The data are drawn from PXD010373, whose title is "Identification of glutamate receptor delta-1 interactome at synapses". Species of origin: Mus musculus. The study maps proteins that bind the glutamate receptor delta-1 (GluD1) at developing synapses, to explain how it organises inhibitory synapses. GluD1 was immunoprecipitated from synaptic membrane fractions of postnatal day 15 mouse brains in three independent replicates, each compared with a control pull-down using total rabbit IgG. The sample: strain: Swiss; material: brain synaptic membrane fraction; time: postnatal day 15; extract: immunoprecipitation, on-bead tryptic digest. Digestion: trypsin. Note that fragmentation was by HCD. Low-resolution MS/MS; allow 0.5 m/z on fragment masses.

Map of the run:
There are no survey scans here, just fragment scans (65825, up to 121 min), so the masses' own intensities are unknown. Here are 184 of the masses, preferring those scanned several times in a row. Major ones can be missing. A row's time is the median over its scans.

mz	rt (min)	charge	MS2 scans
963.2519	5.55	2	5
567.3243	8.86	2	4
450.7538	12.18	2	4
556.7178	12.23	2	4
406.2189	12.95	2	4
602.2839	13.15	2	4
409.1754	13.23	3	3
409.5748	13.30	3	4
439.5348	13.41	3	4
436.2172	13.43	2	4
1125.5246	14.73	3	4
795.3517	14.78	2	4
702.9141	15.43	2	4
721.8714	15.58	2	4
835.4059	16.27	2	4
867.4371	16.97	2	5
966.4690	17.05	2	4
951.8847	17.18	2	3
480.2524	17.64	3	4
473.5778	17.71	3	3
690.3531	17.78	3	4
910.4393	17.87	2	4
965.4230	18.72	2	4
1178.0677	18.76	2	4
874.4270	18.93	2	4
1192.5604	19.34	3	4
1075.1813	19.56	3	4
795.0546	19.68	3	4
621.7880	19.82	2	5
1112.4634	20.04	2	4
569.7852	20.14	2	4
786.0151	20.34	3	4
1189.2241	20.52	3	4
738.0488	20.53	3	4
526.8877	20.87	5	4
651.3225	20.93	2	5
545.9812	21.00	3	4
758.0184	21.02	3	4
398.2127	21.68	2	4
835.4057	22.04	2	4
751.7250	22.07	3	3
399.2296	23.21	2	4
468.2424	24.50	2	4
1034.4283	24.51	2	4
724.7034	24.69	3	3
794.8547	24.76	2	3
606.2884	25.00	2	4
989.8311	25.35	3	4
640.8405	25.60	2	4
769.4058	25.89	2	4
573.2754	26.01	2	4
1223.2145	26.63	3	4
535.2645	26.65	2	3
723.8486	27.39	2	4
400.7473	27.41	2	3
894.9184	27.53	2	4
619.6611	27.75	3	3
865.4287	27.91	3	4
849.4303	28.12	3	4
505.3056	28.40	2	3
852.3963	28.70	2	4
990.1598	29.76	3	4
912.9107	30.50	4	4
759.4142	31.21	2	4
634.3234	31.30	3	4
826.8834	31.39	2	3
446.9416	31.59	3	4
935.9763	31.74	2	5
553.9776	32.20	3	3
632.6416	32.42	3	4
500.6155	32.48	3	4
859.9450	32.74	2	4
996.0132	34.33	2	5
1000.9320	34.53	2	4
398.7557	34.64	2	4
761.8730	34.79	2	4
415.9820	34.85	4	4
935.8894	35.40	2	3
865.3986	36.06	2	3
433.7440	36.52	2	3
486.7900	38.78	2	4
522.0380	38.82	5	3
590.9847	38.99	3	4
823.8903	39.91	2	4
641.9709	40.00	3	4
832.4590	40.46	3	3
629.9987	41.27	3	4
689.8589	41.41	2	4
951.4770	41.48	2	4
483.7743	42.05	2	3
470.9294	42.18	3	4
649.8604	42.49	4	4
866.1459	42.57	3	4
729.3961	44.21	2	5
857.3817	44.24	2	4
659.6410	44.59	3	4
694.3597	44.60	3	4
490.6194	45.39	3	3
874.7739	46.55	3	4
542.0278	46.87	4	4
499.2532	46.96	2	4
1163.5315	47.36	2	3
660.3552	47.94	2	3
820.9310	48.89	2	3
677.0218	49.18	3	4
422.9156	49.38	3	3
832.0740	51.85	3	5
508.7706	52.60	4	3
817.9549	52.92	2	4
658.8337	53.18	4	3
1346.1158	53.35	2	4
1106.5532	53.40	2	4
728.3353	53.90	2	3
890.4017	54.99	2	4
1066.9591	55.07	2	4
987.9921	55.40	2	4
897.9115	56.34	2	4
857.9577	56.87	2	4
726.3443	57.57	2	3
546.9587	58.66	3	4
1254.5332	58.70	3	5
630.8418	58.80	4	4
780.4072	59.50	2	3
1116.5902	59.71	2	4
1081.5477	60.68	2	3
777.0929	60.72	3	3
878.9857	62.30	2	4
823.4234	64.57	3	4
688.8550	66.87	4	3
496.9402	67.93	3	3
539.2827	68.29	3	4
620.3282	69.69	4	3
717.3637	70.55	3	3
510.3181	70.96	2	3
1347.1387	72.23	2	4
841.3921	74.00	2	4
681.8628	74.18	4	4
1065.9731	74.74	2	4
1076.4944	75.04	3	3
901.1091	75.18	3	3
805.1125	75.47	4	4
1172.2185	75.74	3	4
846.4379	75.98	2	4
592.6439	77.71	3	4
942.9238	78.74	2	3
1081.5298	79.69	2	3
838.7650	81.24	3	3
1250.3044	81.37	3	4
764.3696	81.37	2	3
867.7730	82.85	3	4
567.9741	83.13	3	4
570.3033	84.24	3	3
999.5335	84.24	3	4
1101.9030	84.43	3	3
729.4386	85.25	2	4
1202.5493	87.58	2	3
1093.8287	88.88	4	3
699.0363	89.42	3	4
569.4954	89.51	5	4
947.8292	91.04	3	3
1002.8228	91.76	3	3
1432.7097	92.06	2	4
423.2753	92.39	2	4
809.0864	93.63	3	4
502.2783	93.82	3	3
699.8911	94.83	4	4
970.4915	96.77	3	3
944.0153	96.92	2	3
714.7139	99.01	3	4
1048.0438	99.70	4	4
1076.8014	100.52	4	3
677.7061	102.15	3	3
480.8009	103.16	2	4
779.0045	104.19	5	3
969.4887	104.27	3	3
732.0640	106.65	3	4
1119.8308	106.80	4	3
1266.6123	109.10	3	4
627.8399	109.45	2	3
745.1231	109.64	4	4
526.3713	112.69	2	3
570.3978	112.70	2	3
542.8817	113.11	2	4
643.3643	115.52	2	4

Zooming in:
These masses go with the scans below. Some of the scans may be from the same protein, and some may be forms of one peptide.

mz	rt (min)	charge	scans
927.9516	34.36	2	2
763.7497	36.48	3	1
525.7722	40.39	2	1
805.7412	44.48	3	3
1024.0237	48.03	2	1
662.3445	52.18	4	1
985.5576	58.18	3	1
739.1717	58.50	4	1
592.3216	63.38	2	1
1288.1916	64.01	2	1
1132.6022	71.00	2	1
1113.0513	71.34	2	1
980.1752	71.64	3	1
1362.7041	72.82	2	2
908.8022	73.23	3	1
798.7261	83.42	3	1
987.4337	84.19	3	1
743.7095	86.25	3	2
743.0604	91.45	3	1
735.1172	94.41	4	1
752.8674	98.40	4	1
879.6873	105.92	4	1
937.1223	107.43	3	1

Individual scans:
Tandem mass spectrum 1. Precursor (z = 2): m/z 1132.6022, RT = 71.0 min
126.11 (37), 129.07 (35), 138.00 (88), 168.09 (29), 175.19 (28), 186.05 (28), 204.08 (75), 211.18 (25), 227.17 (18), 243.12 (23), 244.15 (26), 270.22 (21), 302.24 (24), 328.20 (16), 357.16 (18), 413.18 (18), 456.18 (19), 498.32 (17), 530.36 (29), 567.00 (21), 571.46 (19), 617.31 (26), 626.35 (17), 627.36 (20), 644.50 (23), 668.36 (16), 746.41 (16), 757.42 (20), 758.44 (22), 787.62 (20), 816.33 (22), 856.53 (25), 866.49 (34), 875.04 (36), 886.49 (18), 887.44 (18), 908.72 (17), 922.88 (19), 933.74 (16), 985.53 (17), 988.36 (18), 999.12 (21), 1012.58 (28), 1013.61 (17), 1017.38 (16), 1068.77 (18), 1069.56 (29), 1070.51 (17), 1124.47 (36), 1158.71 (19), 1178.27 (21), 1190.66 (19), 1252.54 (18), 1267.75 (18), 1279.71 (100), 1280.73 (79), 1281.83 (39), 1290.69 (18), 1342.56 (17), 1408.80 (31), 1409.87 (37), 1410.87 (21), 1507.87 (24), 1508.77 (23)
Fragment assignments:
1279.71 y12
1280.73 y12 M+1
1124.47 prec-NH3 2+
875.04 y16 2+
1408.80 y13
1069.56 y10
530.36 y4
175.19 y1
1012.58 y9
617.31 y5
856.53 b8
1507.87 y14
302.24 b3
644.50 b6
1508.77 y14 M+1
627.36 b6-NH3
757.42 b7
1070.51 y10 M+1
626.35 b6-H2O
498.32 b5-H2O
1013.61 y9 M+1
985.53 b9
Possible identities:
* MGLVDQLVEPLGPGIKSPEER, 99%
Source protein: Trifunctional enzyme subunit alpha, mitochondrial (Hadha, Q8BMS1)

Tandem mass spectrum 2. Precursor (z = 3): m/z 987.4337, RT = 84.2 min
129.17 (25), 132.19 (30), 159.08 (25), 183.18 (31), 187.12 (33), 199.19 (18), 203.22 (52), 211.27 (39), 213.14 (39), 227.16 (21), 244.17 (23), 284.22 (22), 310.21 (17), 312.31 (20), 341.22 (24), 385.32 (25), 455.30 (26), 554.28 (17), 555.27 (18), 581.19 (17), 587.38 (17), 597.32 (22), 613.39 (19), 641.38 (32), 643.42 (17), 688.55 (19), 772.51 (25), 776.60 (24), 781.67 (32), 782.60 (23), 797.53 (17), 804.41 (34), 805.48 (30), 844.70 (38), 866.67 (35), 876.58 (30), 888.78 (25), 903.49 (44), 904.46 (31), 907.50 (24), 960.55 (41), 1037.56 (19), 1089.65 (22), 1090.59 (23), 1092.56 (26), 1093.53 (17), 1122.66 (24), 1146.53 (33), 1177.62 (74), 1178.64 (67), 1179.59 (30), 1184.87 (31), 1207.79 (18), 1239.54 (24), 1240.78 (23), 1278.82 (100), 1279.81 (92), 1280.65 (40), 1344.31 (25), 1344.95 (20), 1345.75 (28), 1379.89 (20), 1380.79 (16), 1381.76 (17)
Fragment assignments:
1278.82 b22 2+
203.22 y2
903.49 b7
960.55 b8
804.41 b6
1146.53 b10
641.38 b5
904.46 b7 M+1
805.48 y7
132.19 y1
876.58 y8
455.30 b4
1092.56 y10
159.08 immonium W
1344.31 b23 2+
1239.54 y11
1089.65 b9
1379.89 b24 2+
613.39 a5
1093.53 y10 M+1
Possible identities:
* AFVHWYVGEGMEEGEFSEAREDMAAL, 99%
Source protein: Tubulin alpha-1A chain (Tuba1a, P68369) (or a close relative)

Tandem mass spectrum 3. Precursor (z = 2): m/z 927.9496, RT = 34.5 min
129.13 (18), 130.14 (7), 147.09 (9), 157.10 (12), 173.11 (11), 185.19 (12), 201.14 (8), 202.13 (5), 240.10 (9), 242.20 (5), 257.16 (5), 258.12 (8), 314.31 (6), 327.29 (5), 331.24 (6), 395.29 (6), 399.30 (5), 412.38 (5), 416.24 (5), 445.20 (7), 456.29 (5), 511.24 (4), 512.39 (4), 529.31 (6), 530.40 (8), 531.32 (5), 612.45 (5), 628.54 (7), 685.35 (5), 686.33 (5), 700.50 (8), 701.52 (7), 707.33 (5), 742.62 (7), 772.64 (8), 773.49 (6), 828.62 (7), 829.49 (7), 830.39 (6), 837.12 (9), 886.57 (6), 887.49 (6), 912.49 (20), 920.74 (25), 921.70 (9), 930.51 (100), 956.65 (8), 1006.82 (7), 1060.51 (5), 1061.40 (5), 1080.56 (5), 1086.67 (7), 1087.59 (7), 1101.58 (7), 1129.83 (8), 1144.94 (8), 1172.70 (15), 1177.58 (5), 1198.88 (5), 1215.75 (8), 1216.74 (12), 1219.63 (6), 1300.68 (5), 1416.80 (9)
Fragment assignments: none
Possible identities: not identified

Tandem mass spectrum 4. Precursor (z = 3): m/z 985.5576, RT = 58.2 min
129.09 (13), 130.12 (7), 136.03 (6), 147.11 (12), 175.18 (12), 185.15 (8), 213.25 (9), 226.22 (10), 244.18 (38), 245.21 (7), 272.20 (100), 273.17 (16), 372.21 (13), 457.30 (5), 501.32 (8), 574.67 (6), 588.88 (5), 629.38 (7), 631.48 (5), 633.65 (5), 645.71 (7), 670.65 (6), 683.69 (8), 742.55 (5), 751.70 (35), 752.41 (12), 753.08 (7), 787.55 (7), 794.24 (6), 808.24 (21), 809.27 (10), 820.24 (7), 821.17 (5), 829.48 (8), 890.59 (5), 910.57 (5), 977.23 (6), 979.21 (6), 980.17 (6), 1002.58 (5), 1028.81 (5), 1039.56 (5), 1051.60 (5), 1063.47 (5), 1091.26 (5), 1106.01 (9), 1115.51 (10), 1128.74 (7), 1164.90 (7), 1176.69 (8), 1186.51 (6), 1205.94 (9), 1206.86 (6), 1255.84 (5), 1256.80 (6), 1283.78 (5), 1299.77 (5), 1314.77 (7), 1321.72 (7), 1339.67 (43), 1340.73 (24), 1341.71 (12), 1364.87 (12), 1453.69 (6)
Fragment assignments:
1339.67 y14
244.18 y2
751.70 b14 2+
1340.73 y14 M+1
808.24 b15 2+
129.09 y1-H2O
752.41 b21 3+
1364.87 b13
147.11 y1
226.22 y2-H2O
213.25 b2
501.32 y5
185.15 a2
1314.77 y26 2+
1321.72 y14-H2O
629.38 y7
742.55 b14-H2O 2+
1255.84 b25 2+
1091.26 y22 2+
Possible identities:
* VILPPRPGPQPLVHIPEEGVQAGAGLSPK as its M+1 isotope, 85%
Source protein: Phospholipid phosphatase-related protein type 3 (Plppr3, Q7TPB0)

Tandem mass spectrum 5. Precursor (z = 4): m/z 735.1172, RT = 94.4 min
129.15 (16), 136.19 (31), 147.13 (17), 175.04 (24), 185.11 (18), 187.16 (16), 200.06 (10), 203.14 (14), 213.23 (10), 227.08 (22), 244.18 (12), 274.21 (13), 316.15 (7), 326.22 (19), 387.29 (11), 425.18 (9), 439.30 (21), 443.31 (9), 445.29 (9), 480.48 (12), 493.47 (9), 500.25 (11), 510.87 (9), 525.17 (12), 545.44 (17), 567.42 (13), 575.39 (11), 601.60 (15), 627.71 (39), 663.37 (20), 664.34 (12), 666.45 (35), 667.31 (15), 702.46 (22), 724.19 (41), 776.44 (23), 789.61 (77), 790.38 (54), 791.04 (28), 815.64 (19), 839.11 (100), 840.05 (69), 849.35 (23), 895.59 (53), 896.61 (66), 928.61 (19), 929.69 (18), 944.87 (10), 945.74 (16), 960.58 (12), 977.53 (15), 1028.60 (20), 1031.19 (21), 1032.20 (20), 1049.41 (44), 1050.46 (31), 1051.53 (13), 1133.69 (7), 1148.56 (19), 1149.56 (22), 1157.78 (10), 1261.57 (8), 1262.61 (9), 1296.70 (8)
Fragment assignments:
839.11 y13 2+
789.61 y12 2+
895.59 y14 2+
1049.41 b10
724.19 y11 2+
666.45 y10 2+
1050.46 b10 M+1
136.19 immonium Y
175.04 y1
776.44 b7
849.35 a8
1031.19 y17 2+
439.30 b8 2+
663.37 b6
1148.56 b11
545.44 y8 2+
525.17 b10 2+
500.25 b5
1261.57 b12
Possible identities:
* KGDQAYLTGDVLVMDELGYLYFRDR, 99%
Source protein: Long-chain fatty acid transport protein 4 (Slc27a4, Q91VE0)

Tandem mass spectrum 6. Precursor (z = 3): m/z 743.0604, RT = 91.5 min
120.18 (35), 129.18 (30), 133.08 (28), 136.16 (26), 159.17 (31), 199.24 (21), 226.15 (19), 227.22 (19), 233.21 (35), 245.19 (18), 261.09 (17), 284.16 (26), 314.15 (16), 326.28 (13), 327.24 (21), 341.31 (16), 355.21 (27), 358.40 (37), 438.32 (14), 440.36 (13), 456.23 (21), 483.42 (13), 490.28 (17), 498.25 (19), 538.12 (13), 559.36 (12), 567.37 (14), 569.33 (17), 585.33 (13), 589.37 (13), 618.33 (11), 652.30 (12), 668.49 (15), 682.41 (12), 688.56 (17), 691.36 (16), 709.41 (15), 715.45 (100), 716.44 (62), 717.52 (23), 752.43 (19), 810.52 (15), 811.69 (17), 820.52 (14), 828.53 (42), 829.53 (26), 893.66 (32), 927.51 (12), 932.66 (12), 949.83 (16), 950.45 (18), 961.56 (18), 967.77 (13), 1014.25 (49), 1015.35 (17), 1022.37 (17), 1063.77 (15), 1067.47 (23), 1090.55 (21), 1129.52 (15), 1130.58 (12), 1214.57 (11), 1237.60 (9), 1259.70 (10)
Fragment assignments:
715.45 y6
828.53 y7
358.40 y6 2+ or b3
233.21 a2
120.18 immonium F
159.17 immonium W
129.18 y1-H2O
829.53 y7 M+1
490.28 y4
261.09 b2
691.36 b13-H2O 2+
1129.52 y10
810.52 y7-H2O
967.77 b18-H2O 2+
927.51 y8
1130.58 y10 M+1
618.33 y5
Possible identities:
* FLPWATPGVEDSVLPQTLEK, 99%
Source protein: Striated muscle-specific serine/threonine-protein kinase (Speg, Q62407)

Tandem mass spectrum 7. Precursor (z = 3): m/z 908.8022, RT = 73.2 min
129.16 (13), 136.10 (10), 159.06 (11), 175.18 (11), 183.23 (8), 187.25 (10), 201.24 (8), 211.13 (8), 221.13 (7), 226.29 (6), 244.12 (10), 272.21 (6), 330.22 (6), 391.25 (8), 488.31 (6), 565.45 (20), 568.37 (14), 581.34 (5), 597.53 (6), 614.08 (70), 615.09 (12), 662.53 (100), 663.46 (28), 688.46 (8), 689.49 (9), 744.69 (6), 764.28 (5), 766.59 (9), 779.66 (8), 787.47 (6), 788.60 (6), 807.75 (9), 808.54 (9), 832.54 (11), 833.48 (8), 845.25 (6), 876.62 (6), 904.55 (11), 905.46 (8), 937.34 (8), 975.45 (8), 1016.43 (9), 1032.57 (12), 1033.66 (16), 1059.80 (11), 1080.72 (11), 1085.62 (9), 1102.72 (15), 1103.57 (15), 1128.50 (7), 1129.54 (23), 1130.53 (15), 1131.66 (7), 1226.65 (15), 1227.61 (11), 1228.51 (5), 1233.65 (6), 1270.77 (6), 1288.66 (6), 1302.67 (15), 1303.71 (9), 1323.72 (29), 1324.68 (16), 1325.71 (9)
Fragment assignments:
662.53 y15 2+
614.08 y14 2+
1323.72 y15
1129.54 y13
565.45 y13 2+
1324.68 y15 M+1
1102.72 b12
1130.53 y13 M+1
1226.65 y14
1032.57 y12
904.55 y10
1227.61 y14 M+1
1080.72 y24-H2O 2+
175.18 y1
244.12 y2-H2O
1085.62 b12-NH3
975.45 y11
905.46 y10 M+1
688.46 y8
488.31 y11 2+
1288.66 b14
1270.77 b14-H2O
Possible identities:
* FGAVATVNLATGEGLPPPGASEGALGAGSR, 90%
Source protein: Phospholipid phosphatase-related protein type 3 (Plppr3, Q7TPB0)

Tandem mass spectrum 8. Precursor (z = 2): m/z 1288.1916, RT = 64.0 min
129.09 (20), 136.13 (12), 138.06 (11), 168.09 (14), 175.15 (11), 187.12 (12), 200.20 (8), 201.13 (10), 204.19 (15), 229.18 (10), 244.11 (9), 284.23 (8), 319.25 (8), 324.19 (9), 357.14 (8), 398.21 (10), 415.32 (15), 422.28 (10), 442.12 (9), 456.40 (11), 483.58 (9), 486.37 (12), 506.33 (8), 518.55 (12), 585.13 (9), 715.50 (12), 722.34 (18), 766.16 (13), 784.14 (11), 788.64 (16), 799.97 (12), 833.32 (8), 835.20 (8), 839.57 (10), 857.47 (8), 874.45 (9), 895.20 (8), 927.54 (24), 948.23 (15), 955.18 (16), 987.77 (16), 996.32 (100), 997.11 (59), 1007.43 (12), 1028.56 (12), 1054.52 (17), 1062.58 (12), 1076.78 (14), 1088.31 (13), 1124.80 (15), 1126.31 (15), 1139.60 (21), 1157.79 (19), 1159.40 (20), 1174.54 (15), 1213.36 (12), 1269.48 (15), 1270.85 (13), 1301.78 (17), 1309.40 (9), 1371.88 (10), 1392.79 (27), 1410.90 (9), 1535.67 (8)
Fragment assignments:
996.32 y18 2+
927.54 y8
1139.60 y10-NH3
1174.54 b12-NH3 or y22 2+
415.32 b4
486.37 a5
715.50 y6
1028.56 y9
175.15 y1
229.18 b2
201.13 a2
585.13 b6
835.20 y15 2+
Possible identities:
* VEADVAPPQVQGDLKTPDLSVQLR, 90%
Source protein: AHNAK nucleoprotein 2 (Ahnak2, A0A7N9VR94)

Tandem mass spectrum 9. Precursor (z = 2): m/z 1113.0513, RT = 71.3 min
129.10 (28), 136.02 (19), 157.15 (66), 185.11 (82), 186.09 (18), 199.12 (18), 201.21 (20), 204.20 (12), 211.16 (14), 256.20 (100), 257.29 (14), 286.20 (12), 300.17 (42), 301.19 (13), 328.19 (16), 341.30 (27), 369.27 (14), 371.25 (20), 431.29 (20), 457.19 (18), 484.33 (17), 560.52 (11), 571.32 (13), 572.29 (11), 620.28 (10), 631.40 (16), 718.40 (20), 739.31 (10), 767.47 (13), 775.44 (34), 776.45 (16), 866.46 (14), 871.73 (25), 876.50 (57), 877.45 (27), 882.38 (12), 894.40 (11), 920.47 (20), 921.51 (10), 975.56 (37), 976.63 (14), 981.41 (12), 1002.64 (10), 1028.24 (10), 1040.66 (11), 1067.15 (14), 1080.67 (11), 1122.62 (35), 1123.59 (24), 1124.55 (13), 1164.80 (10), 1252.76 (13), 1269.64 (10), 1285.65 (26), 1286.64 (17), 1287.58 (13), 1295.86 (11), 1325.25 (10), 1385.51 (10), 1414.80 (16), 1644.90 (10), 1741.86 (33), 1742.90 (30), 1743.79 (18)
Fragment assignments:
256.20 b3
185.11 b2
157.15 a2
876.50 y9
975.56 y10
1122.62 y11
775.44 y8
1741.86 y16
1742.90 y16 M+1
129.10 y1-H2O
341.30 a4
877.45 y9 M+1
1285.65 y12
871.73 y16 2+
1123.59 y11 M+1
718.40 y7
431.29 y4
136.02 immonium Y
1286.64 y12 M+1
484.33 b5
1414.80 y13
631.40 y6
776.45 y8 M+1
976.63 y10 M+1
369.27 b4
1644.90 y15
Possible identities:
* AIAIDPTEEYFVTGSAEGNIK, 99%
Source protein: DmX-like protein 1 (Dmxl1, Q6PNC0)

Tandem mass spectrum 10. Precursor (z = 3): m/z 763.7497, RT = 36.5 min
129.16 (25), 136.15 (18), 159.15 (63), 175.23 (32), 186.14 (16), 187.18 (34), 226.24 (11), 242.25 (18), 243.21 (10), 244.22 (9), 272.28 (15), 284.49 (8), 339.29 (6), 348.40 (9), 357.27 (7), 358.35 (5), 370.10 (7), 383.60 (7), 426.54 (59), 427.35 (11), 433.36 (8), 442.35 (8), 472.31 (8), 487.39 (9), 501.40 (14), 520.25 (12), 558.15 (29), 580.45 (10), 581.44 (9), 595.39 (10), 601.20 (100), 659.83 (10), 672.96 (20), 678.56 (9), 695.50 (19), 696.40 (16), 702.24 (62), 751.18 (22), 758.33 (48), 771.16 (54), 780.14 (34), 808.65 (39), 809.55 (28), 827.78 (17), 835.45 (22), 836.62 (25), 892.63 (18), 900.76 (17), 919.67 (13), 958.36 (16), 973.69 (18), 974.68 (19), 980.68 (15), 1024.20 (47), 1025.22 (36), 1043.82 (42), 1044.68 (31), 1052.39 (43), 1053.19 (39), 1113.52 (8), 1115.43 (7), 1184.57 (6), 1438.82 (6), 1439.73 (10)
Fragment assignments:
159.15 a2
426.54 y8 2+
1052.39 y20 2+
187.18 b2
175.23 y1
751.18 y14 2+
672.96 y19 3+
695.50 y6
900.76 y17 2+
958.36 y18 2+
980.68 y9
501.40 y14 3+
520.25 y15 3+
580.45 y5-H2O
348.40 y6 2+
442.35 y4
472.31 b5-H2O
357.27 b4-H2O
1438.82 b14
Possible identities:
* SVSTDELGPPGRLEGVPRPVAR, 90%
Source protein: Phospholipid phosphatase-related protein type 3 (Plppr3, Q7TPB0)

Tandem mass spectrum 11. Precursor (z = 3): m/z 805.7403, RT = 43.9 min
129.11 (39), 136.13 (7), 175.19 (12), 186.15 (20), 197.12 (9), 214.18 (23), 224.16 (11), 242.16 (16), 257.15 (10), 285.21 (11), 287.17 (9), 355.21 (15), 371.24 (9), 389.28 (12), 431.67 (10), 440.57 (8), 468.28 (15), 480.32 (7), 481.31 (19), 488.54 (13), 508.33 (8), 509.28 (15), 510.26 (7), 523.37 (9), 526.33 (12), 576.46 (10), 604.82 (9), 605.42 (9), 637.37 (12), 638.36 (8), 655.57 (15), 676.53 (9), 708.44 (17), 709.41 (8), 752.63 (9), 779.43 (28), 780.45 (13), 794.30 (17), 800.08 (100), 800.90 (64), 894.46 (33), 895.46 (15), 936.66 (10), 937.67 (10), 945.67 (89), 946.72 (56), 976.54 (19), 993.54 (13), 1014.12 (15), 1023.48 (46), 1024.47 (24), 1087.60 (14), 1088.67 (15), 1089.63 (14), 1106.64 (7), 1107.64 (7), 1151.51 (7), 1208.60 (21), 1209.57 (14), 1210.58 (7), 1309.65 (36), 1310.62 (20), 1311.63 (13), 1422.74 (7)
Fragment assignments:
800.08 prec-H2O 3+
945.67 y17 2+
1023.48 y9
1309.65 y12
894.46 y8
779.43 y7
1024.47 y9 M+1
214.18 a2
1208.60 y11
1310.62 y12 M+1
976.54 b8-NH3
708.44 y6
242.16 b2
1088.67 b9-H2O
655.57 y12 2+
895.46 y8 M+1
509.28 b4-NH3
1014.12 y18 2+
1087.60 y19 2+
1209.57 y11 M+1
993.54 b8
780.45 y7 M+1
175.19 y1
389.28 b3
637.37 y5
526.33 b4
224.16 b2-H2O
936.66 y17-H2O 2+
576.46 y10 2+
604.82 y11 2+ or b10 2+
752.63 b13-H2O 2+
676.53 y18 3+
371.24 b3-H2O
523.37 y4
508.33 b4-H2O
709.41 y6 M+1
440.57 b7 2+
1106.64 b9
136.13 immonium Y
1151.51 y10
1422.74 y13
Possible identities:
* QLFHPEQLITGKEDAANNYAR, 99%
Source protein: Tubulin alpha-1A chain (Tuba1a, P68369) (or a close relative)

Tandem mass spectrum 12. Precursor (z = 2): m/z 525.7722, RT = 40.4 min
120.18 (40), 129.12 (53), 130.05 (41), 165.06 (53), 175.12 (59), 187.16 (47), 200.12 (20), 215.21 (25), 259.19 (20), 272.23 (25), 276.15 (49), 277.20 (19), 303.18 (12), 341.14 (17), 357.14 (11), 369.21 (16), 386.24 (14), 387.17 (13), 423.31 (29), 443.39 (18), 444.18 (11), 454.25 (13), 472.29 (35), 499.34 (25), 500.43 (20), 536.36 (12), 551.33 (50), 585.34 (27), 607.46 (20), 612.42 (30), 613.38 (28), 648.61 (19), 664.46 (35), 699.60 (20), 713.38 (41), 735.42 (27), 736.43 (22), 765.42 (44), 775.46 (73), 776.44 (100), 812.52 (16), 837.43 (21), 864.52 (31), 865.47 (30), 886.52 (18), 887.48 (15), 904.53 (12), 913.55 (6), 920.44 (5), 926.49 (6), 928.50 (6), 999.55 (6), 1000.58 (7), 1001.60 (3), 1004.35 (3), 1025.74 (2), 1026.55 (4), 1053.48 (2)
Fragment assignments:
175.12 y1
120.18 immonium F
864.52 y7
423.31 y3
735.42 y6
607.46 y5
536.36 y4
Possible identities:
* WEQALTFR, 90%
Source protein: Mitoguardin 1 (Miga1, Q4QQM5)

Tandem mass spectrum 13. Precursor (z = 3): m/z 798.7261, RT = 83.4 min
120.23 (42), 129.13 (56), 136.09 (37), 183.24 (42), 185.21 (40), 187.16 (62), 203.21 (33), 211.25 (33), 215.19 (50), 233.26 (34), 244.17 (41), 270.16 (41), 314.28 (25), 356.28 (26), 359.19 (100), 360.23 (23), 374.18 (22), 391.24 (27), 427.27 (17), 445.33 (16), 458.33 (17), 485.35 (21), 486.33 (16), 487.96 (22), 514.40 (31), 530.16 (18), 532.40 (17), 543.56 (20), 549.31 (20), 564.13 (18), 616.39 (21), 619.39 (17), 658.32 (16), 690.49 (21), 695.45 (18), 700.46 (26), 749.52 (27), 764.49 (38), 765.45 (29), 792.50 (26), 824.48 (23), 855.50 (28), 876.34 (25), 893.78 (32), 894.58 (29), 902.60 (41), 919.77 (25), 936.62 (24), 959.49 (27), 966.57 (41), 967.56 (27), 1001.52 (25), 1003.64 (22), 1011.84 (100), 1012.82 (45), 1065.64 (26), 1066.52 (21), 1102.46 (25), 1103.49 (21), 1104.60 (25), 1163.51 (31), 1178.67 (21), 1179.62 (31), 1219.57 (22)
Fragment assignments: none
Possible identities: unknown

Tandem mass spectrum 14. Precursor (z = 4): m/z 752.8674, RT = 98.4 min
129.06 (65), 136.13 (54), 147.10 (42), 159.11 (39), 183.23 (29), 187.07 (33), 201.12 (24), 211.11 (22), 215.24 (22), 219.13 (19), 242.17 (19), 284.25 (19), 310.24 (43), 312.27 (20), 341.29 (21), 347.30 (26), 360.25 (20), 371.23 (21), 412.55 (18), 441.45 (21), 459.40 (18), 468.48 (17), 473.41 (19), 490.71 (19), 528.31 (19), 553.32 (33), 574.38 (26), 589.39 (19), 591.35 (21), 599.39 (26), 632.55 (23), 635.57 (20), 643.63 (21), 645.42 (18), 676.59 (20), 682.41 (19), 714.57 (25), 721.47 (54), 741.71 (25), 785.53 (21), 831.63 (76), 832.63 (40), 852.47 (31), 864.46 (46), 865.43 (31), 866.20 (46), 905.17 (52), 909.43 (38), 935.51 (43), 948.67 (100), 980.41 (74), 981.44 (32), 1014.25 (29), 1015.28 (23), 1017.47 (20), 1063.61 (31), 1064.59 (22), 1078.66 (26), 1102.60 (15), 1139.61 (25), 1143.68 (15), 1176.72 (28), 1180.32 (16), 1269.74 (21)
Fragment assignments:
948.67 y17 2+
831.63 y15 2+
980.41 b9
129.06 y1-H2O
136.13 immonium Y
721.47 b6
905.17 y16 2+
864.46 y7
935.51 y8
310.24 y2
147.10 y1
159.11 immonium W
909.43 b8
553.32 y4
981.44 b9 M+1
1063.61 y9
852.47 b7
865.43 y7 M+1
1014.25 y18 2+
1176.72 y10
574.38 b5
1064.59 y9 M+1
676.59 y18 3+
490.71 b9 2+
645.42 y11 2+
468.48 y8 2+
1143.68 y21 2+
Possible identities:
* TSRNDFMGAMSFGVSELLKAPVDGWYK as its M+2 isotope, 99%
Source protein: Protein kinase C gamma type (Prkcg, P63318)

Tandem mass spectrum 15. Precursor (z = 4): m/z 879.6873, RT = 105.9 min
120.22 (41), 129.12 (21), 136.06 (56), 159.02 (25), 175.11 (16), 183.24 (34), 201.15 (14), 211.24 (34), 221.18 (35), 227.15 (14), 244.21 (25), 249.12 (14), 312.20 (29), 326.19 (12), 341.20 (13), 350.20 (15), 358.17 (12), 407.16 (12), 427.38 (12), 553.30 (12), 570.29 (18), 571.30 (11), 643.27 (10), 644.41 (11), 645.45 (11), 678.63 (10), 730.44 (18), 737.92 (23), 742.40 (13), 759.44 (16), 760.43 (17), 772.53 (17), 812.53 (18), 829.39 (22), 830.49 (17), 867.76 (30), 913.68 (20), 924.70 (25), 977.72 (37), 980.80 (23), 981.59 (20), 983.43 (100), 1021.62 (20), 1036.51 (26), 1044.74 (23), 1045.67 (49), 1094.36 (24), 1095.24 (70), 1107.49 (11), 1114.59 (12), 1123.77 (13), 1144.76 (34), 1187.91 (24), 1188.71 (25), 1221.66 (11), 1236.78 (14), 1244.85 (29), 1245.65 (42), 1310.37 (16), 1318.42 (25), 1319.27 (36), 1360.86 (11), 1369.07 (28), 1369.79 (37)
Fragment assignments:
136.06 immonium Y
120.22 immonium F
221.18 b2
867.76 y14 2+
1244.85 y21 2+
1369.07 y23 2+
1318.42 y22 2+
244.21 y2
1187.91 y20 2+
980.80 y16 2+
129.12 y1-H2O
1021.62 y26 3+
570.29 b5
730.44 y18 3+
350.20 b3-H2O
227.15 y2-NH3
341.20 y3-NH3
1114.59 a10
358.17 y3
Possible identities:
* YGFSDPLTFNSVVELINHYRNESLAQYNPK, 99%
Source protein: Phosphatidylinositol 3-kinase regulatory subunit alpha (Pik3r1, P26450)

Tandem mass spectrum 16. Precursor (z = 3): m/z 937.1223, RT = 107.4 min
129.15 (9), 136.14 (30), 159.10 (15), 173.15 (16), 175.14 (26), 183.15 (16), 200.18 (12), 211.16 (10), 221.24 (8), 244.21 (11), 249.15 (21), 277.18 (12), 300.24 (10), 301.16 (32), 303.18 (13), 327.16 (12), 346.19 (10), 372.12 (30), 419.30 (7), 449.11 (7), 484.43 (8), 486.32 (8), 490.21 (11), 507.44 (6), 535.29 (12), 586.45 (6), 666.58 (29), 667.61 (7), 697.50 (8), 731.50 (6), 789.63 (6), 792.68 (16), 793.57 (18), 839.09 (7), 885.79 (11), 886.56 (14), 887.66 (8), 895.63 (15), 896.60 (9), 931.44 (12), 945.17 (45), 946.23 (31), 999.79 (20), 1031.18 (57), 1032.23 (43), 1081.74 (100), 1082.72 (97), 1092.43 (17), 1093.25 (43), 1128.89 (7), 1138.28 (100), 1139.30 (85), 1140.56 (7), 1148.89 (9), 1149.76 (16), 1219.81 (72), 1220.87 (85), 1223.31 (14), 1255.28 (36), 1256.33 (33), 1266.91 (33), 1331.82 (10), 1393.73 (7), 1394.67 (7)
Against scan 5, this peptide measures about 128.09 Da lighter. Recurring here: that scan's y1, y10 2+, y12 2+, y13 2+, y14 2+ and y17 2+. Shifted by that mass: that scan's b5 to 372.12 (b4 here), b6 to 535.29 (b5 here).
Fragment assignments:
1081.74 y18 2+
1138.28 y19 2+
1219.81 y20 2+
1031.18 y17 2+
945.17 y15 2+
1255.28 y21 2+
301.16 b3
136.14 immonium Y
372.12 b4
666.58 y10 2+
175.14 y1
173.15 b2
895.63 y14 2+
886.56 y14-H2O 2+
931.44 prec-H2O 3+
535.29 b5
1331.82 y10
839.09 y13 2+
789.63 y12 2+
Possible identities:
* GDQAYLTGDVLVMDELGYLYFRDR, 99%
Source protein: Long-chain fatty acid transport protein 4 (Slc27a4, Q91VE0)

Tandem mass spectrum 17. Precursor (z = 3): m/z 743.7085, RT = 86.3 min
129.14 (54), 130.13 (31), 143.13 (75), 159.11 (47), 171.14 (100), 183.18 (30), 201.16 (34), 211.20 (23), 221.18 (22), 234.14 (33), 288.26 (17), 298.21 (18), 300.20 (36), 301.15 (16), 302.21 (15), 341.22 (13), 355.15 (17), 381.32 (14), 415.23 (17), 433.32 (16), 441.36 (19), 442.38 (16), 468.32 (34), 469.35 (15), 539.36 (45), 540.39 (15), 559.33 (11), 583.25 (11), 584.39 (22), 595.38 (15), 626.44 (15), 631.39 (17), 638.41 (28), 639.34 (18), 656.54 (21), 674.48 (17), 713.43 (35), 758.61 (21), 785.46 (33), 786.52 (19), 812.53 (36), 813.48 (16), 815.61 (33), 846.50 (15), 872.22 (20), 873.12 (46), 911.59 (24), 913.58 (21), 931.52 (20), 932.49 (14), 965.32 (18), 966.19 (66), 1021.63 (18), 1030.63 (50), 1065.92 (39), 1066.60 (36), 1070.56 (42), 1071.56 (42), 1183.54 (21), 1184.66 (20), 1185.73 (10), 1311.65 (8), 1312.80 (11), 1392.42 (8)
Fragment assignments:
171.14 b2
143.13 a2
129.14 y1-H2O
159.11 immonium W
539.36 y5
1070.56 y10
1065.92 y19 2+
300.20 b3
468.32 y4
234.14 y2
785.46 y7
638.41 y6
1183.54 y11
656.54 y12 2+
1184.66 y11 M+1
786.52 y7 M+1
965.32 y17 2+
540.39 y5 M+1
469.35 y4 M+1
381.32 y3
583.25 b5-H2O
1311.65 y12
Possible identities:
* VAEWDSTEKIGDLFVASFSK, 99%
Source protein: Rho guanine nucleotide exchange factor 10-like protein (Arhgef10l, A2AWP8)

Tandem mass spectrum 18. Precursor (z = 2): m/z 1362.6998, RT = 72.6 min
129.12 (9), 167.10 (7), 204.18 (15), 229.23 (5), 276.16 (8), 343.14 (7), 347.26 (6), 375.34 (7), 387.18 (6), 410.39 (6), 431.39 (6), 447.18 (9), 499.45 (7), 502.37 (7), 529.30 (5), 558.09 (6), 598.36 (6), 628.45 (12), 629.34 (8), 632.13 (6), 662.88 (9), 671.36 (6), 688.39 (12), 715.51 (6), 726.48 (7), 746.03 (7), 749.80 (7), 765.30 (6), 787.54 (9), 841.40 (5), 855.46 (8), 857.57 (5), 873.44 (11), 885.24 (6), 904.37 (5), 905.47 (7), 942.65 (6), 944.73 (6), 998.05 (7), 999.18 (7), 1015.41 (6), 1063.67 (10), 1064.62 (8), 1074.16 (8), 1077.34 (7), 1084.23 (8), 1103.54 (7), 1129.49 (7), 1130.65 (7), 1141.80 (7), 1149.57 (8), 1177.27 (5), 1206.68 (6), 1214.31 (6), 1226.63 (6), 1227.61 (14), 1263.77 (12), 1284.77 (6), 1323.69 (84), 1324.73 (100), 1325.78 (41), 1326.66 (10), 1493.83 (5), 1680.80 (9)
The same neutral mass as scan 7, at another charge. Recurring here: that scan's y8, y10, y13, y14 and y15.
Fragment assignments:
1323.69 y15
688.39 y8
628.45 b7-H2O
873.44 b9
447.18 y5
855.46 b9-H2O
276.16 b3
375.34 b4
1129.49 y13
1226.63 y14
347.26 a4
671.36 y8-NH3
1015.41 y12-NH3
529.30 b6-H2O
1493.83 y17
904.37 y10
Possible identities:
* FGAVATVNLATGEGLPPPGASEGALGAGSR, 90%
Source protein: Phospholipid phosphatase-related protein type 3 (Plppr3, Q7TPB0)

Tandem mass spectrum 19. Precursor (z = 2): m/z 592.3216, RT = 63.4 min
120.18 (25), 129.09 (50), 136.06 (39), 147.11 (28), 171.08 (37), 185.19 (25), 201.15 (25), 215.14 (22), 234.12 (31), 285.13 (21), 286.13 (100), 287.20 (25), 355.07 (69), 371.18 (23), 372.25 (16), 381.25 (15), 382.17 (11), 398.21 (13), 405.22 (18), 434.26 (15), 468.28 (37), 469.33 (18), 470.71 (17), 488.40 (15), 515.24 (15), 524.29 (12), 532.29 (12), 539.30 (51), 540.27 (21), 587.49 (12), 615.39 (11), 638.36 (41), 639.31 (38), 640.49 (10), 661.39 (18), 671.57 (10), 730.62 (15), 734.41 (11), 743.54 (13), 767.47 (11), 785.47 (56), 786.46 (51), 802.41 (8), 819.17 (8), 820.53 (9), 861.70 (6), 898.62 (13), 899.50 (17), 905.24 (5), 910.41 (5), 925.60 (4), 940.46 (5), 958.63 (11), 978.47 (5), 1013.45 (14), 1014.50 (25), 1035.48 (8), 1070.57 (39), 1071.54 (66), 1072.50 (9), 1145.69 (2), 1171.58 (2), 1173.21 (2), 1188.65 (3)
Relative to scan 17, this peptide measures about 1045.48 Da lighter. Recurring here: that scan's y2, y4, y5, y6, y7 and y10.
Fragment assignments:
286.13 b3
785.47 y7
539.30 y5
129.09 y1-H2O
638.36 y6
1070.57 y10
171.08 b2
468.28 y4
234.12 y2
147.11 y1
120.18 immonium F
371.18 a4
540.27 y5 M+1
381.25 y3 or b4-H2O
1013.45 y9
898.62 y8
Possible identities:
* IGDLFVASFSK, 99%
Source protein: Rho guanine nucleotide exchange factor 10-like protein (Arhgef10l, A2AWP8)

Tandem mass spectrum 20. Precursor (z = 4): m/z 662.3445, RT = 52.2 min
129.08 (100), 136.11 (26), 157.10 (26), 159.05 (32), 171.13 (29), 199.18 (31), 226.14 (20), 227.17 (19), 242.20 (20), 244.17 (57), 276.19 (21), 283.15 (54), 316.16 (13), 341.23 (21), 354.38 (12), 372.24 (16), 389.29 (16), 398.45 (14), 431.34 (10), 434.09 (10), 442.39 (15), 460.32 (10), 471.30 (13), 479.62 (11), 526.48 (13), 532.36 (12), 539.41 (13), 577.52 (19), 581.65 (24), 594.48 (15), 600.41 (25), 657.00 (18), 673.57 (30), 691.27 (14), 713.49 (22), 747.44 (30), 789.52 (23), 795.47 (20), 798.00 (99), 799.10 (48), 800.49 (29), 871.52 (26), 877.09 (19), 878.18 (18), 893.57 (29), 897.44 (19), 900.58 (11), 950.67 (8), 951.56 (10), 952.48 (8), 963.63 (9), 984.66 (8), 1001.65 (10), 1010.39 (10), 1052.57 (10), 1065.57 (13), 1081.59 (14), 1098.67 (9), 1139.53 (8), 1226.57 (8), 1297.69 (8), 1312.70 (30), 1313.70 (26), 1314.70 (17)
Fragment assignments:
129.08 y1-H2O
798.00 y16 2+
244.17 y2
1312.70 y13
800.49 y8
1313.70 y13 M+1
871.52 y9
600.41 y6
713.49 y7
276.19 b2
795.47 b7
226.14 y2-H2O
877.09 y18 2+
657.00 y13 2+
389.29 b3-H2O or b7-H2O 2+
372.24 y4
398.45 b7 2+
471.30 y5
1052.57 b10
Possible identities:
* FKMPSFGVSAPGKPSQEASLEVGAPK, 99%
Source protein: AHNAK nucleoprotein 2 (Ahnak2, A0A7N9VR94)

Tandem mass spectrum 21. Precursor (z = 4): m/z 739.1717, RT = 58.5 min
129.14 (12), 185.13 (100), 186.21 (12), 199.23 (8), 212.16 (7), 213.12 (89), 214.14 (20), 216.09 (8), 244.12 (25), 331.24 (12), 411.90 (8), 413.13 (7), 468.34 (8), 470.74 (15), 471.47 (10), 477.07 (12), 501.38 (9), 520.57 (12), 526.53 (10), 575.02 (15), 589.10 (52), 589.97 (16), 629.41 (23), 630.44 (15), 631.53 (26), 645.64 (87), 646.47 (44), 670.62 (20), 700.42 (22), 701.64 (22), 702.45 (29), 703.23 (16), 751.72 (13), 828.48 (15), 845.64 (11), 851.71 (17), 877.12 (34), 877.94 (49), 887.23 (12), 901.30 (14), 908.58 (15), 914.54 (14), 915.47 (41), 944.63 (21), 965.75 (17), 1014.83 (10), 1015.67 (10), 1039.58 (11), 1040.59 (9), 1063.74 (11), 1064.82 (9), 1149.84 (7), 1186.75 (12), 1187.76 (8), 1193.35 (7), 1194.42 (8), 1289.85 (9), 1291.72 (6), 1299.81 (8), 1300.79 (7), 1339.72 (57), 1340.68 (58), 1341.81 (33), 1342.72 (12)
Fragment assignments:
185.13 a2
213.12 b2
1340.68 y14 M+1
1339.72 y14
877.12 y26 3+
244.12 y2
629.41 y7
700.42 y8
828.48 y9
914.54 y27 3+
751.72 b14 2+
331.24 y3
129.14 y1-H2O
1063.74 b20 2+
501.38 y5
212.16 b4 2+
Possible identities:
* VILPPRPGPQPLVHIPEEGVQAGAGLSPK, 90%
Source protein: Phospholipid phosphatase-related protein type 3 (Plppr3, Q7TPB0)

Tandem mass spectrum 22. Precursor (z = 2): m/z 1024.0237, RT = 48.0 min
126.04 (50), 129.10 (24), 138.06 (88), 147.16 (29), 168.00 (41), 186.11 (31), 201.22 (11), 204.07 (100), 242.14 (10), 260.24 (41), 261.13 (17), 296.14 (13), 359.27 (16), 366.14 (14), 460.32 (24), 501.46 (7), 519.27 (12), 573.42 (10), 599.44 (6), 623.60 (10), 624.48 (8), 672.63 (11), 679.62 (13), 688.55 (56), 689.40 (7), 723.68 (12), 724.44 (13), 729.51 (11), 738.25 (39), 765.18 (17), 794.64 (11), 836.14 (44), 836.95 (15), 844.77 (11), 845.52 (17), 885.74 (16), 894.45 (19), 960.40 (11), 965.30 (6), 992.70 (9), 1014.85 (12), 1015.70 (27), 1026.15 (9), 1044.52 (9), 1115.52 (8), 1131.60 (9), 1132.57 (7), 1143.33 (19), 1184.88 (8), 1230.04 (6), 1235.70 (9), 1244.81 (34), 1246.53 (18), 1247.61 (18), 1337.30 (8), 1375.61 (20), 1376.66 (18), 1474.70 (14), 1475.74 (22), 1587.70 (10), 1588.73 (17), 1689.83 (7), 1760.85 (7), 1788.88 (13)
Fragment assignments:
688.55 b11 2+
836.14 b14-H2O 2+
260.24 y2
738.25 b12 2+
147.16 y1
460.32 y4
129.10 y1-H2O
1375.61 b11
894.45 b15 2+ or y15 2+
1376.66 b11 M+1
1246.53 b10
261.13 b2
765.18 y13 2+
359.27 y3
1474.70 b12
519.27 b4
1014.85 prec-H2O 2+
672.63 y6
794.64 b13 2+
242.14 y2-H2O
573.42 y5
1587.70 b13
1044.52 b8
1131.60 y10 or b9
Possible identities:
* MEEEIRQQSDEVLTVIK, 99%
Source protein: Spondin-1 (Spon1, Q8VCC9)

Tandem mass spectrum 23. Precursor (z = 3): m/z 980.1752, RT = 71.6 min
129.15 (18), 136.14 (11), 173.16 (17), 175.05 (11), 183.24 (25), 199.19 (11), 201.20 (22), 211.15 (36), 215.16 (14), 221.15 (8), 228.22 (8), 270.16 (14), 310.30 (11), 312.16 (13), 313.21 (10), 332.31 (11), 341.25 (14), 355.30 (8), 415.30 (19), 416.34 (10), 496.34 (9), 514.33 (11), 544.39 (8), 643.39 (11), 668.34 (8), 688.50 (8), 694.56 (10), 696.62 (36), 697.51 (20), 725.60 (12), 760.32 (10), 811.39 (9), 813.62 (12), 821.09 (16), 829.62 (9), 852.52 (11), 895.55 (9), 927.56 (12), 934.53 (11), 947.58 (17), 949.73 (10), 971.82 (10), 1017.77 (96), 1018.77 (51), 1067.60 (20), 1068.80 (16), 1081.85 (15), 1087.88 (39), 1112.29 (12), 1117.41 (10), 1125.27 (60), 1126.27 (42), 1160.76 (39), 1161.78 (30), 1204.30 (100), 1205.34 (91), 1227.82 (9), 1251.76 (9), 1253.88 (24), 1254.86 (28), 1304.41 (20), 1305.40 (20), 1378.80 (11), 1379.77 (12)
Fragment assignments:
1204.30 y23 2+
1017.77 y19 2+
1125.27 y21 2+
1160.76 y22 2+
696.62 y13 2+
201.20 b2
1304.41 y25 2+
415.30 b4-H2O
173.16 a2
1081.85 y20 2+
215.16 y2-NH3
332.31 b3
175.05 y1
514.33 b5-H2O
949.73 b18 2+
811.39 y8
895.55 y17 2+
544.39 y5
Possible identities:
* SLMTVSASQPFGELVPPRTEGPLQPSGR, 99%
Source protein: AHNAK nucleoprotein 2 (Ahnak2, A0A7N9VR94)

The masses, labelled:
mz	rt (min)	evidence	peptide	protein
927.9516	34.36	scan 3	unknown	-
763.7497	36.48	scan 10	SVSTDELGPPGRLEGVPRPVAR	Plppr3
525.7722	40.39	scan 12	WEQALTFR	Miga1
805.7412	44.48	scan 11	QLFHPEQLITGKEDAANNYAR	Tuba1a (or a close relative)
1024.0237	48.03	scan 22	MEEEIRQQSDEVLTVIK	Spon1
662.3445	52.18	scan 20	FKMPSFGVSAPGKPSQEASLEVGAPK	Ahnak2
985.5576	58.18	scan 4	VILPPRPGPQPLVHIPEEGVQAGAGLSPK as its M+1 isotope	Plppr3
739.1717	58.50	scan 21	VILPPRPGPQPLVHIPEEGVQAGAGLSPK	Plppr3
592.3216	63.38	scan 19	IGDLFVASFSK	Arhgef10l
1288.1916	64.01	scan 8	VEADVAPPQVQGDLKTPDLSVQLR	Ahnak2
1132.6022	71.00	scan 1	MGLVDQLVEPLGPGIKSPEER	Hadha
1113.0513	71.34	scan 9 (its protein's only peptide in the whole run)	AIAIDPTEEYFVTGSAEGNIK	Dmxl1 (rests on one peptide)
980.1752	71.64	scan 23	SLMTVSASQPFGELVPPRTEGPLQPSGR	Ahnak2
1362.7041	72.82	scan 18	FGAVATVNLATGEGLPPPGASEGALGAGSR	Plppr3
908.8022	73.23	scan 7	FGAVATVNLATGEGLPPPGASEGALGAGSR	Plppr3
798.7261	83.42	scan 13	unknown	-
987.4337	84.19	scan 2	AFVHWYVGEGMEEGEFSEAREDMAAL	Tuba1a (or a close relative)
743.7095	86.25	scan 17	VAEWDSTEKIGDLFVASFSK	Arhgef10l
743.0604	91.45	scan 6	FLPWATPGVEDSVLPQTLEK	Speg
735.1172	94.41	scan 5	KGDQAYLTGDVLVMDELGYLYFRDR	Slc27a4
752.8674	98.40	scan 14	TSRNDFMGAMSFGVSELLKAPVDGWYK as its M+2 isotope	Prkcg
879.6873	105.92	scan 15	YGFSDPLTFNSVVELINHYRNESLAQYNPK	Pik3r1
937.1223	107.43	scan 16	GDQAYLTGDVLVMDELGYLYFRDR	Slc27a4

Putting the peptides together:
- Scans 2 and 11: 2 peptides of Tubulin alpha-1A chain (Tuba1a, P68369). These scans cover residues 85-105 and 403-428 of its 451 residues. Each could also come from a close relative.
- Scans 4, 7, 10, 18 and 21: 3 peptides of Phospholipid phosphatase-related protein type 3 (Plppr3, Q7TPB0). These scans cover residues 318-339, 479-507 and 653-682 of its 716 residues.
- Scans 5 and 16: 2 peptides of Long-chain fatty acid transport protein 4 (Slc27a4, Q91VE0). These scans cover residues 480-504 of its 643 residues.
- Scans 8, 20 and 23: 3 peptides of AHNAK nucleoprotein 2 (Ahnak2, A0A7N9VR94). These scans cover residues 1709-1758 and 2861-2888 of its 3501 residues.
- Scans 17 and 19: 2 peptides of Rho guanine nucleotide exchange factor 10-like protein (Arhgef10l, A2AWP8). These scans cover residues 382-401 of its 1280 residues.